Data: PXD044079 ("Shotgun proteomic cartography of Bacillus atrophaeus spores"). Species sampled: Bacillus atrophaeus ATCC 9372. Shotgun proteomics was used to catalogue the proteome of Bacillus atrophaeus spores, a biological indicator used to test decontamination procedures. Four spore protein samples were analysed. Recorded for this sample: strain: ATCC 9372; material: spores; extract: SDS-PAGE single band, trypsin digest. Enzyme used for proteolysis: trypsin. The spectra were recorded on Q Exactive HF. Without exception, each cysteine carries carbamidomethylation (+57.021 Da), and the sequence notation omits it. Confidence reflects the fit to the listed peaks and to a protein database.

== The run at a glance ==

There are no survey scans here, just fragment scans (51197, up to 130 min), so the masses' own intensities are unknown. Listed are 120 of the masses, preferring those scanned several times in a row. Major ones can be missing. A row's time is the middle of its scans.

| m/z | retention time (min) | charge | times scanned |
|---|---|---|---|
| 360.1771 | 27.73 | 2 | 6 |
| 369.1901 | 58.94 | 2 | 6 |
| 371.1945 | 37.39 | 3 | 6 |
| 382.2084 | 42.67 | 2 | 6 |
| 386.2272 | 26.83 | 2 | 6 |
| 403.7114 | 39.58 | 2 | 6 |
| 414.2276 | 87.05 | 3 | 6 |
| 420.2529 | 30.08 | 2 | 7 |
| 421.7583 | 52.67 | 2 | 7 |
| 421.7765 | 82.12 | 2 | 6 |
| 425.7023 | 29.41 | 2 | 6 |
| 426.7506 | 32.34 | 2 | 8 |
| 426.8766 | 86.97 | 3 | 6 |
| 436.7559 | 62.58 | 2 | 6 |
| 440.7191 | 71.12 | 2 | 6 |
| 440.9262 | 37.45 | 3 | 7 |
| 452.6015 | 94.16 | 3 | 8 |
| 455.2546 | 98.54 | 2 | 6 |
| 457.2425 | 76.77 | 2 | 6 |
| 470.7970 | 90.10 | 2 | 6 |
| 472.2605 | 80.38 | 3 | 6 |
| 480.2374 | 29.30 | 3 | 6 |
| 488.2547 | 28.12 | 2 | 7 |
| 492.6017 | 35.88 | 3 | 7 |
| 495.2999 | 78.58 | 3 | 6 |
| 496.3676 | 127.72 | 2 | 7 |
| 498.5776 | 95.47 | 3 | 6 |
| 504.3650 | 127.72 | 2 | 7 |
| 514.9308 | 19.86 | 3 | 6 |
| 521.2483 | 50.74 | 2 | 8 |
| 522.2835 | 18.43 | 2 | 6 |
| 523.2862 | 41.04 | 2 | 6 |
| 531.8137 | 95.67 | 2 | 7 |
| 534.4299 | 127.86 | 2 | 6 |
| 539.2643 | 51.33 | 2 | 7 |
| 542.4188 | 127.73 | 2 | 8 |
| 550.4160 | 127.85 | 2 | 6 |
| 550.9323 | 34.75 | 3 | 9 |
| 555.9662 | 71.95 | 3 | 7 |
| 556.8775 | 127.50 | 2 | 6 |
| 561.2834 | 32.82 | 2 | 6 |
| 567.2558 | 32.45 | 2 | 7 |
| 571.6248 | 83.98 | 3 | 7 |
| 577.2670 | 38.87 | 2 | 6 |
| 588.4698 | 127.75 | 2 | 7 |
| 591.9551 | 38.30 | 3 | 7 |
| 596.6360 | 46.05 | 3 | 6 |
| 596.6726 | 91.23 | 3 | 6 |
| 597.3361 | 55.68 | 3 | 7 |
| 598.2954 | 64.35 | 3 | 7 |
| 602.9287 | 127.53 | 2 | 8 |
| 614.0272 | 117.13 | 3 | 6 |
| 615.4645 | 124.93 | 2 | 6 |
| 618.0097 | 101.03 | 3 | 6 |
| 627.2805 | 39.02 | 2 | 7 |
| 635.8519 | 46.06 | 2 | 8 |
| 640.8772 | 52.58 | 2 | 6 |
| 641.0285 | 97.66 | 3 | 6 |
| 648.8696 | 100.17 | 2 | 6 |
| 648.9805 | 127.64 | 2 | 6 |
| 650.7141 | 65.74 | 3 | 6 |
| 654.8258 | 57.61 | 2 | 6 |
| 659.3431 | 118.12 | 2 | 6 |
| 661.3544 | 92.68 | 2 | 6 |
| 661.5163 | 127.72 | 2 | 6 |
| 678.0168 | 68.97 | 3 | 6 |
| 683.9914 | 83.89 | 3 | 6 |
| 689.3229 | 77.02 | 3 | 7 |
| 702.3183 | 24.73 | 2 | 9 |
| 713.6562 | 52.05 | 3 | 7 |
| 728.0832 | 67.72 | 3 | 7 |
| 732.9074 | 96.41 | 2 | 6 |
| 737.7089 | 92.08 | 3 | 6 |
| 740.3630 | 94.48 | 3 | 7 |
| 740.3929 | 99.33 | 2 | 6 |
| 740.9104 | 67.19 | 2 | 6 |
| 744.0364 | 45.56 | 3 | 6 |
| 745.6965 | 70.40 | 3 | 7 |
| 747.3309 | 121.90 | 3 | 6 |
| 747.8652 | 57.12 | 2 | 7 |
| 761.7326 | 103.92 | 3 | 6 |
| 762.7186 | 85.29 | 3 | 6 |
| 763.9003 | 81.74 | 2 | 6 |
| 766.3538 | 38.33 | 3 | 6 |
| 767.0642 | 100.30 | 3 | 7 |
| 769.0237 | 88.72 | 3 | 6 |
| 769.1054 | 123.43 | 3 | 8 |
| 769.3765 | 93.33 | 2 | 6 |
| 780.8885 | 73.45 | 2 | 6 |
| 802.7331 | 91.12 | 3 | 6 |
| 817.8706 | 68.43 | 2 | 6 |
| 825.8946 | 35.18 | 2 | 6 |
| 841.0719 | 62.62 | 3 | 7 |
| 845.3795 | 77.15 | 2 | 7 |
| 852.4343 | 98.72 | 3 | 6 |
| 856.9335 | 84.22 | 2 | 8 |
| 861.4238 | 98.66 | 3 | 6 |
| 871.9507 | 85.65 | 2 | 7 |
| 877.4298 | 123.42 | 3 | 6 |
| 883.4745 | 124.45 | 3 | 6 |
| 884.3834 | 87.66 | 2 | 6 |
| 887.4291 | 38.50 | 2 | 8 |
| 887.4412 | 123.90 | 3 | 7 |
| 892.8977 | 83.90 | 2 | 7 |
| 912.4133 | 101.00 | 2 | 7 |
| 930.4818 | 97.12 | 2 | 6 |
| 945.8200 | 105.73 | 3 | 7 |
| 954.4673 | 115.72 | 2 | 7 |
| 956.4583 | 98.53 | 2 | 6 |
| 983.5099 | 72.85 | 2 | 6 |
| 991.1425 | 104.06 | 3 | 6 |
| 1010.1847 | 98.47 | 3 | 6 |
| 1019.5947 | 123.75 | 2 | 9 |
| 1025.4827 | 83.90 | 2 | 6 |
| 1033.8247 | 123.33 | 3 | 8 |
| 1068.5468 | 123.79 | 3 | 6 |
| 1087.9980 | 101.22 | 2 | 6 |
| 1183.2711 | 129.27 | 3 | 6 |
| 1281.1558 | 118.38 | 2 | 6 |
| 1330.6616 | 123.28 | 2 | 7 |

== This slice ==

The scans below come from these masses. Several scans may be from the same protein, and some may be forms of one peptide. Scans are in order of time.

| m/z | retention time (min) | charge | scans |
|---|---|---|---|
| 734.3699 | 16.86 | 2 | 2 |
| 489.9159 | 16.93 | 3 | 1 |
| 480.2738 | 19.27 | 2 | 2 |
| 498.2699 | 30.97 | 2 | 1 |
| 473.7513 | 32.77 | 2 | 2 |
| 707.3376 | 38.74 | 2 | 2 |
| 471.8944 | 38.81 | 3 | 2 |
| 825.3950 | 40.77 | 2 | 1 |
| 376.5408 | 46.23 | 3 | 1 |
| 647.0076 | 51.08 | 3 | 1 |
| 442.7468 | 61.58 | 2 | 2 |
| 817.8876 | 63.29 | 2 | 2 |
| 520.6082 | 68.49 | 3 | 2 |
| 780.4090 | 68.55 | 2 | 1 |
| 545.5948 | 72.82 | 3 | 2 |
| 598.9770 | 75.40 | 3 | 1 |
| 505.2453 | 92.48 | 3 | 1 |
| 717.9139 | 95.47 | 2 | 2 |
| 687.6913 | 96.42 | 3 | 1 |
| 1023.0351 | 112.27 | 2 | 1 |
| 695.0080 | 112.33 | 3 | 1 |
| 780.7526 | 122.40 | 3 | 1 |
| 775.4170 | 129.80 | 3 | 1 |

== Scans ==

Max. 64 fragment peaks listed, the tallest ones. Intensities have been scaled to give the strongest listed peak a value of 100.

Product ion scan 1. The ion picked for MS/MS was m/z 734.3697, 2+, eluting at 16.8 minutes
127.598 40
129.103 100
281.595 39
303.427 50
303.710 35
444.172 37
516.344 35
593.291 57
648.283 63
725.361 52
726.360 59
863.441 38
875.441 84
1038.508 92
Assignments:
ion	m/z
y5+	648.28
y7+	875.44
y8+	1038.51
b5+	593.29
y1-H2O+	129.10
precursor-H2O++	725.36
Best match: VSDKYKVEENEK 0.90
From: Phosphoglucosamine mutase (glmM, A0ABN3ZIP0)

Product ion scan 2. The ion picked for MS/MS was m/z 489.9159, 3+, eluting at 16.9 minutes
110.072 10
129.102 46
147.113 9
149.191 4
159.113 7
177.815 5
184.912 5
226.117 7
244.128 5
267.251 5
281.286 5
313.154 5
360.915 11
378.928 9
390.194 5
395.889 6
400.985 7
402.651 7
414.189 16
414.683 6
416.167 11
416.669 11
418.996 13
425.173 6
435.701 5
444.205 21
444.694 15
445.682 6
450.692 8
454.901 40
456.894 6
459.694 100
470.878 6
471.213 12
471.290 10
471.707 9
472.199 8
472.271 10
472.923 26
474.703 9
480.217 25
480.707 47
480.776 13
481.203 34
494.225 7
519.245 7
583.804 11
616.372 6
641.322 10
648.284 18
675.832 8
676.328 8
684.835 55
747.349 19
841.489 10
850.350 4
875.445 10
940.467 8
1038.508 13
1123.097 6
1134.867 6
Same neutral mass as scan 1, at another charge and at about the same time. Recurring here: that scan's y5+, y7+ and y8+.
Assignments:
ion	m/z
y1+	147.11
y3+	390.19
y4+	519.25
y5+	648.28
y6+	747.35
y7+	875.45
y8+	1038.51
y9++	583.80
y10++	641.32
y11++	684.84
y11+++	456.89
y1-H2O+	129.10
y11-H2O++	675.83
y11-NH3++	676.33
a2+	159.11
int SDKY	494.23
Best match: VSDKYKVEENEK 0.99
From: Phosphoglucosamine mutase (glmM, A0ABN3ZIP0)

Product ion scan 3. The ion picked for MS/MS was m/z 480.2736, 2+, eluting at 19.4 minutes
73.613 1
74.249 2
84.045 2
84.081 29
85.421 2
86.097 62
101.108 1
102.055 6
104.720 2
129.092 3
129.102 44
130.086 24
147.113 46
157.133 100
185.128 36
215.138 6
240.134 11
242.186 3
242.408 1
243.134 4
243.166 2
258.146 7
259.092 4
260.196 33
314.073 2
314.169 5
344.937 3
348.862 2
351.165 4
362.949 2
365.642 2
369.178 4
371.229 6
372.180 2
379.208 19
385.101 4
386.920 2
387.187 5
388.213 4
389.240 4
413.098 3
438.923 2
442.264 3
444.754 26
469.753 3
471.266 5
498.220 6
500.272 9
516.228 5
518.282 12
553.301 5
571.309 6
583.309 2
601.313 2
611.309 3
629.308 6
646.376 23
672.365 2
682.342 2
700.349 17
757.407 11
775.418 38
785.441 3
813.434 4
Assignments:
ion	m/z
y1+	147.11
y2+	260.20
y3+	389.24
y4+	518.28
y5+	646.38
y6+	775.42
y6++	388.21
y7++	444.75
b2+	185.13
b3+	314.17
b4+	442.26
b5+	571.31
b6+	700.35
b7+	813.43
y1-H2O+	129.10
y1-NH3+	130.09
y2-H2O+	242.19
y3-H2O+	371.23
y4-H2O+	500.27
y6-H2O+	757.41
y6-H2O++	379.21
b5-H2O+	553.30
b6-H2O+	682.34
a2+	157.13
a7+	785.44
precursor-H2O++	471.27
int LE-CO	215.14
int EK-H2O	240.13
int LE	243.13
int EK	258.15
int EE	259.09
int EKE-H2O	369.18
int EKE	387.19
int EKEE	516.23
imm(E-H2O)	84.05
imm(K-NH3)	84.08
imm(L/I)	86.10
imm(K)	101.11
imm(E)	102.06
Best match: ALEKEEIK 0.99
From: Phosphoglucosamine mutase (glmM, A0ABN3ZIP0)

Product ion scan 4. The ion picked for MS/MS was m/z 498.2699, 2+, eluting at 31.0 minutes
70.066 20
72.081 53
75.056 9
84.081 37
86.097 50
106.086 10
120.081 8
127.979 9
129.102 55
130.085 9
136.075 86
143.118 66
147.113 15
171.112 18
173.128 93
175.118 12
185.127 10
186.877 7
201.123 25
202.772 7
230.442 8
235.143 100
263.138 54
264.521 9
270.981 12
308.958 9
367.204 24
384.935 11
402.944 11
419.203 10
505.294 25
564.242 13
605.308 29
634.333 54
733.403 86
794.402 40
Assignments:
ion	m/z
y1+	147.11
y4+	505.29
y5+	634.33
y6+	733.40
y6++	367.20
b2+	263.14
y1-H2O+	129.10
y1-NH3+	130.09
a2+	235.14
imm(V)	72.08
imm(K-NH3)	84.08
imm(Y)	136.08
Best match: YVVEAMRK 0.99
From: Phosphoglucosamine mutase (glmM, A0ABN3ZIP0)

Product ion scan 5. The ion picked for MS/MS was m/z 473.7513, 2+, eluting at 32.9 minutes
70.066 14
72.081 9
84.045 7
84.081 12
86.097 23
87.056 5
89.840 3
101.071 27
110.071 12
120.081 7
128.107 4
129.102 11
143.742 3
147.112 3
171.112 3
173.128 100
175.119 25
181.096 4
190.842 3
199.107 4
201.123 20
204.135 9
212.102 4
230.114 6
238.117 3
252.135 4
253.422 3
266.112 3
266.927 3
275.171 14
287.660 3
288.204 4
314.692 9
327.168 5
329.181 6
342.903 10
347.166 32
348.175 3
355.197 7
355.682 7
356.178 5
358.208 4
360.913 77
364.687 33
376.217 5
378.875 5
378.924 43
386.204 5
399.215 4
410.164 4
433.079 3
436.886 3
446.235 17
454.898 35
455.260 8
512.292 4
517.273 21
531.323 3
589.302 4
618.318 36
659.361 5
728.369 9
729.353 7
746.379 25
Assignments:
ion	m/z
y1+	175.12
y3+	347.17
y4+	446.24
y5+	517.27
y6+	618.32
y7+	746.38
b2+	201.12
b3+	329.18
y7-H2O+	728.37
y7-NH3+	729.35
y7-H2O++	364.69
a2+	173.13
int AV	171.11
int QT-H2O	212.10
int QT	230.11
imm(V)	72.08
imm(Q-NH3)	84.05
imm(L/I)	86.10
imm(Q)	101.07
Best match: SIQTAVGDR 0.99
From: Phosphoglucosamine mutase (glmM, A0ABN3ZIP0)

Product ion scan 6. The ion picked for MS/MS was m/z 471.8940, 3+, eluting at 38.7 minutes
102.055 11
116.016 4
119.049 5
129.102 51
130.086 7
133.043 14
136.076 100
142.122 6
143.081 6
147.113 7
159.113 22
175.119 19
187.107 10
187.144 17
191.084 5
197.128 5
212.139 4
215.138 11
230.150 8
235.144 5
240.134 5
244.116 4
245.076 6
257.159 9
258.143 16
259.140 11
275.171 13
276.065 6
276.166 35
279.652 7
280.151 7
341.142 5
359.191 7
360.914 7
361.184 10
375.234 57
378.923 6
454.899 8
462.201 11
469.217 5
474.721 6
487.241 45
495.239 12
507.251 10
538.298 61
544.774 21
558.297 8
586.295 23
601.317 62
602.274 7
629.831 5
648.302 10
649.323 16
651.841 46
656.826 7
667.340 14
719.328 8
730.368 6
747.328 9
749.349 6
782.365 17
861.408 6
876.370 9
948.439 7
Assignments:
ion	m/z
y1+	175.12
y2+	276.17
y3+	375.23
y4+	538.30
y5+	667.34
y6+	782.37
b2+	230.15
b3+	359.19
b6+	747.33
b7+	876.37
y2-NH3+	259.14
y5-H2O+	649.32
y10-NH3++	648.30
b2-H2O+	212.14
imm(E)	102.06
imm(C(cam))	133.04
imm(Y)	136.08
Best match: TKELCDEYVTR 0.99
From: Phosphoglucosamine mutase (glmM, A0ABN3ZIP0)

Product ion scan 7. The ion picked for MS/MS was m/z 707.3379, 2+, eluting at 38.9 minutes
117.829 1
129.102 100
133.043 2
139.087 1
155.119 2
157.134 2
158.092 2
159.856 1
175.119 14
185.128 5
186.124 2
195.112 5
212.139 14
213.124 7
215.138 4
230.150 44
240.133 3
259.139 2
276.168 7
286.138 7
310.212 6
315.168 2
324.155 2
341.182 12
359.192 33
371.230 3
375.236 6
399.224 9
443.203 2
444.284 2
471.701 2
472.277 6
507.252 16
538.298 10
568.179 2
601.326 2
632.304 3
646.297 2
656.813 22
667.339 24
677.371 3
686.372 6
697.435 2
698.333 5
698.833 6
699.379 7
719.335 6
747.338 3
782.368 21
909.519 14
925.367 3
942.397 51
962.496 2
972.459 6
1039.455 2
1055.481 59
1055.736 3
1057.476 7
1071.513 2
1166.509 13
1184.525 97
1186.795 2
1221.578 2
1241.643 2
The same neutral mass as scan 6, in a different charge state and at about the same time. Shared peaks include that scan's b3+, b6+, y1+, y2+, y3+, y4+, y5+ and y6+.
Assignments:
ion	m/z
y1+	175.12
y2+	276.17
y3+	375.24
y4+	538.30
y5+	667.34
y6+	782.37
y7+	942.40
y7++	471.70
y8+	1055.48
y9+	1184.53
y10++	656.81
b2+	230.15
b3+	359.19
b4+	472.28
b5+	632.30
b6+	747.34
y1-NH3+	158.09
y2-NH3+	259.14
y7-NH3+	925.37
y9-H2O+	1166.51
b2-H2O+	212.14
b2-NH3+	213.12
b3-H2O+	341.18
a4+	444.28
a6+	719.34
precursor-H2O++	698.33
int KEL	371.23
imm(C(cam))	133.04
precursor-H2O++ M+1	698.83
Best match: TKELCDEYVTR 0.99
From: Phosphoglucosamine mutase (glmM, A0ABN3ZIP0)

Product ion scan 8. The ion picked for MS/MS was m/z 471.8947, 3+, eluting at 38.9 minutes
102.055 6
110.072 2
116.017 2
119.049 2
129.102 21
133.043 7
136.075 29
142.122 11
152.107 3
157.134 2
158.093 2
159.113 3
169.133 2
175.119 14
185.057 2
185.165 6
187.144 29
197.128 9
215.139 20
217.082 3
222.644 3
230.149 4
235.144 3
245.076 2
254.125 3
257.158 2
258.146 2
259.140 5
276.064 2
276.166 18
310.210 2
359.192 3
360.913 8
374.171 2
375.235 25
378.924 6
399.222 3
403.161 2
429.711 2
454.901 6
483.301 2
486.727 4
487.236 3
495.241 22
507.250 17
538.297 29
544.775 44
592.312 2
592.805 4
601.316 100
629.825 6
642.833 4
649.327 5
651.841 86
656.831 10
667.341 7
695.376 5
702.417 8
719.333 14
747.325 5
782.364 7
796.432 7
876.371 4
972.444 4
Same neutral mass as scan 7, in a different charge state and at about the same time. Shared peaks include scan 7's b3+, b6+, y1+, y2+, y3+, y4+, y5+ and y6+.
Assignments:
ion	m/z
y1+	175.12
y2+	276.17
y3+	375.24
y4+	538.30
y5+	667.34
y6+	782.36
b2+	230.15
b3+	359.19
b6+	747.33
b6++	374.17
b7+	876.37
y1-NH3+	158.09
y2-NH3+	259.14
y5-H2O+	649.33
a6+	719.33
int ELC	403.16
imm(E)	102.06
imm(C(cam))	133.04
imm(Y)	136.08
Best match: TKELCDEYVTR 0.99
From: Phosphoglucosamine mutase (glmM, A0ABN3ZIP0)

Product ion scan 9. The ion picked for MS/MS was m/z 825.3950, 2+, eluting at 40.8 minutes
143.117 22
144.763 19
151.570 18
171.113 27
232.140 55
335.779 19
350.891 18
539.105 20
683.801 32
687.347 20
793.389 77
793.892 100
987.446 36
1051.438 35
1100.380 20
Assignments:
ion	m/z
y2+	232.14
y9+	1051.44
y12++	683.80
b2+	171.11
y9-CH4SO+	987.45
a2+	143.12
precursor-CH4SO++	793.39
precursor-CH4SO++ M+1	793.89
Best match: AVISEVEKEM(+15.99)NGDGR 0.90
From: Phosphoglucosamine mutase (glmM, A0ABN3ZIP0)

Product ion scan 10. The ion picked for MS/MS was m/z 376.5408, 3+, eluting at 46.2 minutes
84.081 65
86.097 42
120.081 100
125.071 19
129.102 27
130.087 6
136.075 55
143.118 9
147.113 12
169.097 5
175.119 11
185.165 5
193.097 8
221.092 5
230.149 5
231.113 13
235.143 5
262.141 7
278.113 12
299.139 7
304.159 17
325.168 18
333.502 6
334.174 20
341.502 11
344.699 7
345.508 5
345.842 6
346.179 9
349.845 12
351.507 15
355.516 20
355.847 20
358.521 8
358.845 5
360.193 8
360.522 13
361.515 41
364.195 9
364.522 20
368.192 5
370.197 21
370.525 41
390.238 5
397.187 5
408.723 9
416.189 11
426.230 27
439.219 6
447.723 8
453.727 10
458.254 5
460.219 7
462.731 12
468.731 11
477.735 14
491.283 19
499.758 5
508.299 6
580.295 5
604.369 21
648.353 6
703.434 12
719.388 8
Assignments:
ion	m/z
y1+	147.11
y2+	262.14
y3+	390.24
y4+	491.28
y5+	604.37
y6+	703.43
y1-H2O+	129.10
y1-NH3+	130.09
int GGY	278.11
imm(K-NH3)	84.08
imm(L/I)	86.10
imm(F)	120.08
imm(Y)	136.08
Best match: FGGYVLTKDK 0.99
From: Phosphoglucosamine mutase (glmM, A0ABN3ZIP0)

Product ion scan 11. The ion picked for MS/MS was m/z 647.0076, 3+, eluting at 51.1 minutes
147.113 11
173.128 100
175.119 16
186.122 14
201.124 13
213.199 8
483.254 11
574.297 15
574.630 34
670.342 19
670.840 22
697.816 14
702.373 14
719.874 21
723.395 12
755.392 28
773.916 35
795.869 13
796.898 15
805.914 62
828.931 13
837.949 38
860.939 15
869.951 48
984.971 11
Assignments:
ion	m/z
y1+	147.11
y11++	670.34
y12++	719.87
y13++	755.39
y14++	805.91
y15++	869.95
b2+	201.12
y13-CH4SO++	723.40
y14-CH4SO++	773.92
y15-CH4SO++	837.95
y15-H2O++	860.94
b5-H2O+	483.25
a2+	173.13
y11++ M+1	670.84
Best match: SIQTAVGDRYVVEAM(+15.99)RK 0.90
From: Phosphoglucosamine mutase (glmM, A0ABN3ZIP0)

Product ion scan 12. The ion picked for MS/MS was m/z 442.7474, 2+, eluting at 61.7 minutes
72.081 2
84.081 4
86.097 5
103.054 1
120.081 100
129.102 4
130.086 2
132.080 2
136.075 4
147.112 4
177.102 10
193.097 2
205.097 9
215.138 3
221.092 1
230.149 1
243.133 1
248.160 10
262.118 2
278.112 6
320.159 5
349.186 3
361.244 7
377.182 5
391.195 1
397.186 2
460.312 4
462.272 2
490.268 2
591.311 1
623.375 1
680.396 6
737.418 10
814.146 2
Relative to scan 10, the neutral mass is about 243.12 Da lighter. Recurring here: scan 10's y1+. Shifted by that mass: scan 10's y4+ to 248.16 (y2+ here), y5+ to 361.24 (y3+ here), y6+ to 460.31 (y4+ here).
Assignments:
ion	m/z
y1+	147.11
y2+	248.16
y3+	361.24
y4+	460.31
y5+	623.38
y6+	680.40
y7+	737.42
b2+	205.10
b3+	262.12
y1-H2O+	129.10
y1-NH3+	130.09
y2-H2O+	230.15
a2+	177.10
int GY-CO	193.10
int LT	215.14
int GY	221.09
int GGY	278.11
int GYV	320.16
int GGYV	377.18
imm(V)	72.08
imm(K-NH3)	84.08
imm(L/I)	86.10
imm(F)	120.08
imm(Y)	136.08
Best match: FGGYVLTK 0.99
From: Phosphoglucosamine mutase (glmM, A0ABN3ZIP0)

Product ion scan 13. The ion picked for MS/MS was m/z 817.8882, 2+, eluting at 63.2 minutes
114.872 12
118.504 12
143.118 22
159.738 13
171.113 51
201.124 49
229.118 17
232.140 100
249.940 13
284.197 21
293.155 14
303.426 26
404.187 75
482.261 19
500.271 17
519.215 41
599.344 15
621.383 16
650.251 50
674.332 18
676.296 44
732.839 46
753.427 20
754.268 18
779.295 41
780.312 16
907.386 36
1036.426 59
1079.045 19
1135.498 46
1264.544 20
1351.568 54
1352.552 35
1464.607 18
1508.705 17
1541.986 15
Compared with scan 9, this peptide measures about 15.01 Da lighter. The peaks in common include scan 9's b2+ and y2+. Shifted by that mass, divided by the ion's charge: scan 9's y9+ to 1036.43, y12++ to 676.30.
Assignments:
ion	m/z
y2+	232.14
y4+	404.19
y5+	519.22
y6+	650.25
y7+	779.30
y8+	907.39
y9+	1036.43
y10+	1135.50
y11+	1264.54
y12+	1351.57
y12++	676.30
y13++	732.84
b2+	171.11
b3+	284.20
b5+	500.27
b6+	599.34
b5-H2O+	482.26
a2+	143.12
int IS	201.12
int EV	229.12
Best match: AVISEVEKEMN(+0.98)GDGR 0.99
From: Phosphoglucosamine mutase (glmM, A0ABN3ZIP0)

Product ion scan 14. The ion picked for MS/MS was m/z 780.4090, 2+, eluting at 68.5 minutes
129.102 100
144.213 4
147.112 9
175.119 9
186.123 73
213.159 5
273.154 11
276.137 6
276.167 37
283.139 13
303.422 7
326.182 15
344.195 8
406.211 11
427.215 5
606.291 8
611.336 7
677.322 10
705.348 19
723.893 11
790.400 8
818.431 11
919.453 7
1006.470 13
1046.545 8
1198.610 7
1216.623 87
Assignments:
ion	m/z
y1+	147.11
y3+	406.21
y5+	606.29
y6+	677.32
y7+	790.40
y8+	919.45
y9+	1006.47
y11+	1216.62
b4+	344.20
y1-H2O+	129.10
y11-H2O+	1198.61
b4-H2O+	326.18
int SGK	273.15
int PLSE	427.22
int PLSELA	611.34
Best match: ASGKPLSELAAEMQK 0.99
From: Phosphoglucosamine mutase (glmM, A0ABN3ZIP0)

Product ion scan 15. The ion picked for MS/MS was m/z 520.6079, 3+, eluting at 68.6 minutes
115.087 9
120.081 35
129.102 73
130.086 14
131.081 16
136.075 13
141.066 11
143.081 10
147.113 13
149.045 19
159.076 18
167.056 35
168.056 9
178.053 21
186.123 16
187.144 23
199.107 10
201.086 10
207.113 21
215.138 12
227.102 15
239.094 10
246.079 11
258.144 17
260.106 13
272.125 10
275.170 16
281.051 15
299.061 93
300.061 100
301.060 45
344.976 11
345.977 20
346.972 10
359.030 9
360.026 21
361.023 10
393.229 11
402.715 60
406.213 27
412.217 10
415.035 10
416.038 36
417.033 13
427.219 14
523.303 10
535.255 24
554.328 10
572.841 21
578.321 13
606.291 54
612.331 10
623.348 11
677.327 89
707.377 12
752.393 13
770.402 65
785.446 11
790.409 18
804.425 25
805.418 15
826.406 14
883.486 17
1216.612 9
Same neutral mass as scan 14, at another charge and at about the same time. The peaks in common include scan 14's y1+, y3+, y5+, y6+, y7+ and y11+.
Assignments:
ion	m/z
y1+	147.11
y2+	275.17
y3+	406.21
y4+	535.26
y5+	606.29
y6+	677.33
y7+	790.41
y11+	1216.61
b2+	159.08
b6+	554.33
b8+	770.40
b9+	883.49
y1-H2O+	129.10
y1-NH3+	130.09
y2-NH3+	258.14
b2-H2O+	141.07
b7-H2O+	623.35
b8-H2O+	752.39
a2+	131.08
int AAE	272.13
int PLSE	427.22
Best match: ASGKPLSELAAEMQK 0.99
From: Phosphoglucosamine mutase (glmM, A0ABN3ZIP0)

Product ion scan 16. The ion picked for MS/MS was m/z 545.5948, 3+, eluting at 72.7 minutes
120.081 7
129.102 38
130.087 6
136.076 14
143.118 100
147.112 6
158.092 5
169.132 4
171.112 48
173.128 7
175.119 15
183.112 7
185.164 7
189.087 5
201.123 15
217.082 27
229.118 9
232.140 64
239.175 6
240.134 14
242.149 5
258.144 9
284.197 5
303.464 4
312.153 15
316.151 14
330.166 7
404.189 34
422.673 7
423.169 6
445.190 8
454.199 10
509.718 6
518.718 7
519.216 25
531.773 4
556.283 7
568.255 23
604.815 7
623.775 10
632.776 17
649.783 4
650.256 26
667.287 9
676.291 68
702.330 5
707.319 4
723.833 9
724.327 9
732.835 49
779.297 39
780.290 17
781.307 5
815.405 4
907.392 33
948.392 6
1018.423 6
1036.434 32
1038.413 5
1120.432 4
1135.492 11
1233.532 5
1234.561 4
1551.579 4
The same neutral mass as scan 13, in a different charge state, but 10 min later. Recurring here: scan 13's y4+, y5+, y6+, y7+, y8+, y9+, y12++ and y13++.
Assignments:
ion	m/z
y1+	175.12
y2+	232.14
y4+	404.19
y5+	519.22
y6+	650.26
y7+	779.30
y8+	907.39
y8++	454.20
y9+	1036.43
y9++	518.72
y10++	568.26
y11++	632.78
y12++	676.29
y13++	732.84
b2+	171.11
b3+	284.20
y1-NH3+	158.09
y8-H2O++	445.19
y9-H2O+	1018.42
y9-H2O++	509.72
y11-H2O++	623.78
y12-H2O++	667.29
y13-H2O++	723.83
y13-NH3++	724.33
a2+	143.12
int IS-CO	173.13
int IS-H2O	183.11
int SE-CO	189.09
int IS	201.12
int SE	217.08
int EV	229.12
int EK-H2O	240.13
int EK	258.14
int ISE-H2O	312.15
int SEV	316.15
int ISE	330.17
Best match: AVISEVEKEMN(+0.98)GDGR 0.99
From: Phosphoglucosamine mutase (glmM, A0ABN3ZIP0)

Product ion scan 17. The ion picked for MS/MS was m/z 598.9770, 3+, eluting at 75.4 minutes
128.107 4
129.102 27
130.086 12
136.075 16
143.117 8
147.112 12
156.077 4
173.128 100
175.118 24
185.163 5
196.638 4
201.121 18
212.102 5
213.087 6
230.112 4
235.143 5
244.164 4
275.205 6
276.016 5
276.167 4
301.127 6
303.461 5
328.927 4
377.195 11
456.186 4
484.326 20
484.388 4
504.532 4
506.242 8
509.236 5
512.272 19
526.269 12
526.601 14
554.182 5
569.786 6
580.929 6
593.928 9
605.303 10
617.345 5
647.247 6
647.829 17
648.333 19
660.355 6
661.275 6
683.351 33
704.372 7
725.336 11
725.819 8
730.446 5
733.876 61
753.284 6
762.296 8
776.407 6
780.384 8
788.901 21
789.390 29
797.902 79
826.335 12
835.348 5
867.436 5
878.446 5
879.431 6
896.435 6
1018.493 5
Compared with scan 11, this peptide measures about 144.09 Da lighter. Shared peaks include that scan's b2+. Shifted by that mass, divided by the ion's charge: that scan's y12++ to 647.83 (y11++ here), y13++ to 683.35 (y12++ here), y14++ to 733.88 (y13++ here), y15++ to 797.90 (y14++ here).
Assignments:
ion	m/z
y1+	175.12
y3+	377.20
y4+	506.24
y5+	605.30
y6+	704.37
y7+	867.44
y8++	512.27
y9++	569.79
y11++	647.83
y12++	683.35
y13++	733.88
y14++	797.90
b2+	201.12
y14-H2O++	788.90
y14-NH3++	789.39
a2+	173.13
int QT-H2O	212.10
int QT	230.11
imm(Y)	136.08
y11++ M+1	648.33
Best match: SIQTAVGDRYVVEAMR 0.99
From: Phosphoglucosamine mutase (glmM, A0ABN3ZIP0)

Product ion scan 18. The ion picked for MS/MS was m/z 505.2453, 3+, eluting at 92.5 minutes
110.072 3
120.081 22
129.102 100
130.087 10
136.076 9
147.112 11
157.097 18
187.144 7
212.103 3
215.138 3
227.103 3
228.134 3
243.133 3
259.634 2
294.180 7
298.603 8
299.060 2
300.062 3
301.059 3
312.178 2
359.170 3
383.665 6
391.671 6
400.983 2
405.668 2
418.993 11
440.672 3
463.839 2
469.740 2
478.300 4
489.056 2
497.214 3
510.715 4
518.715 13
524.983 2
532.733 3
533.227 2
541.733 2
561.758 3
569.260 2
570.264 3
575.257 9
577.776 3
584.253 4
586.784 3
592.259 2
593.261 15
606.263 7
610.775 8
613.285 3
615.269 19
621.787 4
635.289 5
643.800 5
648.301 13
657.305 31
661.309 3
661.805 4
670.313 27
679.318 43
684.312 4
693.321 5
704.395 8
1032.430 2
Assignments:
ion	m/z
y1+	147.11
y2+	294.18
y4+	478.30
y6+	704.40
y10++	586.78
y11++	643.80
y12++	679.32
b2+	157.10
b3+	228.13
y1-NH3+	130.09
y10-H2O++	577.78
y11-NH3++	635.29
y12-H2O++	670.31
a2+	129.10
int LT-CO	187.14
int LT	215.14
int PE	227.10
int EL	243.13
imm(F)	120.08
Best match: GVANSELTPELAFK + a calcium ion in place of two protons (+37.947 Da) (site open) 0.90
From: Phosphoglucosamine mutase (glmM, A0ABN3ZIP0)

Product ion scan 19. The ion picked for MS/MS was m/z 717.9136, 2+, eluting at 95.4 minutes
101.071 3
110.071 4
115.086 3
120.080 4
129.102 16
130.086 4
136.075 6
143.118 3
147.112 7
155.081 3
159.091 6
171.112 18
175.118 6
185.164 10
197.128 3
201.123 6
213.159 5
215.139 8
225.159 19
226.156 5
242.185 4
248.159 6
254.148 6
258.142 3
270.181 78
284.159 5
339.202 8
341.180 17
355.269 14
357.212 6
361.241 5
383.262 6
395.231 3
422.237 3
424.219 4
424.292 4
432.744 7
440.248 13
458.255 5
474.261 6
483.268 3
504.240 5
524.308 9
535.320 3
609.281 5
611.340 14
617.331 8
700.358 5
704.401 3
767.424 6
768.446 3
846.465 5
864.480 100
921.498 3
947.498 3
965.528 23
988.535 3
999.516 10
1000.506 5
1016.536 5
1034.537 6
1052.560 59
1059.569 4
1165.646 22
Assignments:
ion	m/z
y1+	147.11
y2+	248.16
y3+	361.24
y4+	524.31
y5+	611.34
y7+	767.42
y8+	864.48
y8++	432.74
y9+	965.53
y9++	483.27
y10+	1052.56
y11+	1165.65
b2+	171.11
b3+	270.18
b4+	383.26
y1-H2O+	129.10
y1-NH3+	130.09
y8-H2O+	846.47
y9-H2O++	474.26
y10-H2O+	1034.54
a2+	143.12
a3+	242.19
a4+	355.27
int PG	155.08
int VI-CO	185.16
int LT-H2O	197.13
int IS	201.12
int VI	213.16
int LT	215.14
int PGV	254.15
int PGVS	341.18
int GVIS	357.21
int PGVSY	504.24
int PGVSYL	617.33
imm(Y)	136.08
Best match: LGVISTPGVSYLTK 0.99
From: Phosphoglucosamine mutase (glmM, A0ABN3ZIP0)

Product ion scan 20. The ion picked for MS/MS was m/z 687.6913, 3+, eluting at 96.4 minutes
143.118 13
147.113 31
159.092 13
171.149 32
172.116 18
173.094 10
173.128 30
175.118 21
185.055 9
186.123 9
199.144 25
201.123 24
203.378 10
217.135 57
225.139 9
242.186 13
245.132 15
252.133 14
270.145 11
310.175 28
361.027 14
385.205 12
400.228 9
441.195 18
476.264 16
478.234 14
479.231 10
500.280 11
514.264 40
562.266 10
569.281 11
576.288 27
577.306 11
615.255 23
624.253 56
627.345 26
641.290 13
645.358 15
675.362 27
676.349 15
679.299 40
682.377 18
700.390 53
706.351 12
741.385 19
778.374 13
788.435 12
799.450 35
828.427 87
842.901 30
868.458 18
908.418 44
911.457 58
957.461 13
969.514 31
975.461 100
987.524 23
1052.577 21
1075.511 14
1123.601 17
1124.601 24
Assignments:
ion	m/z
y1+	147.11
y2+	310.18
y4+	514.26
y5+	627.35
y6+	741.39
y7+	828.43
y8+	975.46
b2+	242.19
b4+	500.28
b6+	700.39
b7+	799.45
b7++	400.23
b9+	987.52
y8-CH4SO+	911.46
y8-H2O+	957.46
y8-H2O++	479.23
b6-H2O+	682.38
b9-H2O+	969.51
Best match: LKEETVVSTVM(+15.99)SNLGFYK 0.99
From: Phosphoglucosamine mutase (glmM, A0ABN3ZIP0)

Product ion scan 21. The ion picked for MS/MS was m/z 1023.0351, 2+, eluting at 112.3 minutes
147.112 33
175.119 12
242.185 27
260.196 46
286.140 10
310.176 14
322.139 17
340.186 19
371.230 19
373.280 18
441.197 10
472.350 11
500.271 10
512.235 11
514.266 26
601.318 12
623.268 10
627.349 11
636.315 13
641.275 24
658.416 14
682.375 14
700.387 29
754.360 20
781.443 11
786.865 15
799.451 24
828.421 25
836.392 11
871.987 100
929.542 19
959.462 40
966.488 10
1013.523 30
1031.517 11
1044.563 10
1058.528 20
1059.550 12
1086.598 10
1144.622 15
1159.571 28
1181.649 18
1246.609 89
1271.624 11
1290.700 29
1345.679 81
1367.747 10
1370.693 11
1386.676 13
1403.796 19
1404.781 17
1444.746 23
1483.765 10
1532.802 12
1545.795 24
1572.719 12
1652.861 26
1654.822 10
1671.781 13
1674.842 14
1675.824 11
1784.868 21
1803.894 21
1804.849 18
Compared with scan 20, this peptide measures about 16.00 Da lighter. Recurring here: that scan's b4+, b6+, b7+, y1+, y2+, y4+, y5+ and y7+. Shifted by that mass: that scan's y8+ to 959.46.
Assignments:
ion	m/z
y1+	147.11
y2+	310.18
y4+	514.27
y5+	627.35
y7+	828.42
y8+	959.46
y9+	1058.53
y10+	1159.57
y11+	1246.61
y12+	1345.68
y13+	1444.75
y14+	1545.80
y15+	1674.84
y16+	1803.89
y17++	966.49
b2+	242.19
b3+	371.23
b4+	500.27
b5+	601.32
b6+	700.39
b7+	799.45
b10+	1086.60
b6-H2O+	682.38
b7-H2O+	781.44
Best match: LKEETVVSTVMSNLGFYK 0.99
From: Phosphoglucosamine mutase (glmM, A0ABN3ZIP0)

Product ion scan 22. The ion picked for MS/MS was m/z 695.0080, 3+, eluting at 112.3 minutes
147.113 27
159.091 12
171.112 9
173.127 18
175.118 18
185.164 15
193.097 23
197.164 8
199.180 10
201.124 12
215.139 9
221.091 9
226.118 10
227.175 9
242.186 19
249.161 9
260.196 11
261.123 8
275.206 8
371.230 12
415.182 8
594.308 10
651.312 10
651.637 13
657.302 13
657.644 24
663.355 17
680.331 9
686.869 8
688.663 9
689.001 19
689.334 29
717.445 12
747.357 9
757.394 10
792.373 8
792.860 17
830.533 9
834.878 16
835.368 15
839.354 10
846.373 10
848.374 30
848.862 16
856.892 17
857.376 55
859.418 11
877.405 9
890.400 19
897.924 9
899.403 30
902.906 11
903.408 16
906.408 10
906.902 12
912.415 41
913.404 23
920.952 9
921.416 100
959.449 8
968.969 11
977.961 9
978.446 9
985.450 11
Assignments: nothing assigned
Best match: no confident match

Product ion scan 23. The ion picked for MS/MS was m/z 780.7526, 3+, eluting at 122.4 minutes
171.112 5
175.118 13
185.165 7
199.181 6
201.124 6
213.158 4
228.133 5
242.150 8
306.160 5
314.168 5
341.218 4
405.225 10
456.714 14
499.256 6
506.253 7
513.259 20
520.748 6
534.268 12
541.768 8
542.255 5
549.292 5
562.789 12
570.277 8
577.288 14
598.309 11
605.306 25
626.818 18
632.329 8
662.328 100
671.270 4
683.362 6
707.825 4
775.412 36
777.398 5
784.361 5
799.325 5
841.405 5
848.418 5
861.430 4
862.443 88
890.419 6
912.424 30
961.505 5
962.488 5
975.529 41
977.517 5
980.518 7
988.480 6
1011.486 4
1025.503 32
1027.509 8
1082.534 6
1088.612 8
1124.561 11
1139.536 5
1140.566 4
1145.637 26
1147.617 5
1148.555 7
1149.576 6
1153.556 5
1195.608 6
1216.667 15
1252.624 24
Assignments:
ion	m/z
y1+	175.12
y2+	306.16
y3+	405.23
y4+	534.27
y5+	605.31
y6+	662.33
y7+	775.41
y8+	862.44
y9+	975.53
y10+	1088.61
y11+	1145.64
y12+	1216.67
b2+	201.12
b7+	784.36
b9+	912.42
b9++	456.71
b10+	1025.50
b10++	513.26
b11+	1124.56
b11++	562.79
b12+	1195.61
b12++	598.31
b13+	1252.62
b13++	626.82
b14++	683.36
b9-CH4SO+	848.42
b10-CH4SO+	961.51
int VA	171.11
int LV-CO	185.17
int LV	213.16
int VAG	228.13
int GAL	242.15
int GALV	341.22
Best match: ISGHM(+15.99)LEGALVAGLLSIGAEVMR 0.99
From: Phosphoglucosamine mutase (glmM, A0ABN3ZIP0)

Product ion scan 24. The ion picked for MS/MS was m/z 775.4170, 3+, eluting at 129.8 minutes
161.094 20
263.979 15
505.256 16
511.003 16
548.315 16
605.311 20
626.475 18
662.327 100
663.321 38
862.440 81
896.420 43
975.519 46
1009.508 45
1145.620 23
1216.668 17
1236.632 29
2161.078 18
Against scan 23, this peptide measures about 16.01 Da lighter. Shared peaks include scan 23's y5+, y6+, y8+, y9+, y11+ and y12+. Moved by the same mass, divided by the ion's charge: scan 23's b9+ to 896.42, b10+ to 1009.51, b10++ to 505.26, b13+ to 1236.63.
Assignments:
ion	m/z
y5+	605.31
y6+	662.33
y8+	862.44
y9+	975.52
y11+	1145.62
y12+	1216.67
b9+	896.42
b10+	1009.51
b10++	505.26
b13+	1236.63
Best match: ISGHMLEGALVAGLLSIGAEVMR 0.90
From: Phosphoglucosamine mutase (glmM, A0ABN3ZIP0)

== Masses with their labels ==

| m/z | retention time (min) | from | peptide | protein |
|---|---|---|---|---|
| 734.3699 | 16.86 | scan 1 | VSDKYKVEENEK | glmM |
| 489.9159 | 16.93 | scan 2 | VSDKYKVEENEK | glmM |
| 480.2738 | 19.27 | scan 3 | ALEKEEIK | glmM |
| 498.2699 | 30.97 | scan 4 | YVVEAMRK | glmM |
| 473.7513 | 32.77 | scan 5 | SIQTAVGDR | glmM |
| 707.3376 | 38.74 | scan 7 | TKELCDEYVTR | glmM |
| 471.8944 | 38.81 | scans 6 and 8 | TKELCDEYVTR | glmM |
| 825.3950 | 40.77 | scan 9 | AVISEVEKEM(+15.99)NGDGR | glmM |
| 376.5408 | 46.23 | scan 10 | FGGYVLTKDK | glmM |
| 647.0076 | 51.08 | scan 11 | SIQTAVGDRYVVEAM(+15.99)RK | glmM |
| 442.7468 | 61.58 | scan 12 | FGGYVLTK | glmM |
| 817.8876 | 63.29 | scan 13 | AVISEVEKEMN(+0.98)GDGR | glmM |
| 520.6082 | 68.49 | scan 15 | ASGKPLSELAAEMQK | glmM |
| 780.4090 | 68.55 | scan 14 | ASGKPLSELAAEMQK | glmM |
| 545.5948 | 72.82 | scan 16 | AVISEVEKEMN(+0.98)GDGR | glmM |
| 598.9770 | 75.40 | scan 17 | SIQTAVGDRYVVEAMR | glmM |
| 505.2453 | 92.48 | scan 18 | GVANSELTPELAFK, carrying a calcium ion in place of two protons (+37.947 Da) at an undetermined site | glmM |
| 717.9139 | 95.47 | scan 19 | LGVISTPGVSYLTK | glmM |
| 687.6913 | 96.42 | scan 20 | LKEETVVSTVM(+15.99)SNLGFYK | glmM |
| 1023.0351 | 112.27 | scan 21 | LKEETVVSTVMSNLGFYK | glmM |
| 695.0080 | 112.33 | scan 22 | no label | - |
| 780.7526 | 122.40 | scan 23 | ISGHM(+15.99)LEGALVAGLLSIGAEVMR | glmM |
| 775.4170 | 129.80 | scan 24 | ISGHMLEGALVAGLLSIGAEVMR | glmM |

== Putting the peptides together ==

- Scans 1, 2, 3, 4, 5, 6, 7, 8, 9, 10, 11, 12, 13, 14, 15, 16, 17, 18, 19, 20, 21, 23 and 24: 15 peptides of Phosphoglucosamine mutase (glmM, A0ABN3ZIP0). These scans cover residues 12-25, 29-38, 51-87, 275-317, 354-368, 378-389, 392-406 and 426-436 of its 448 residues.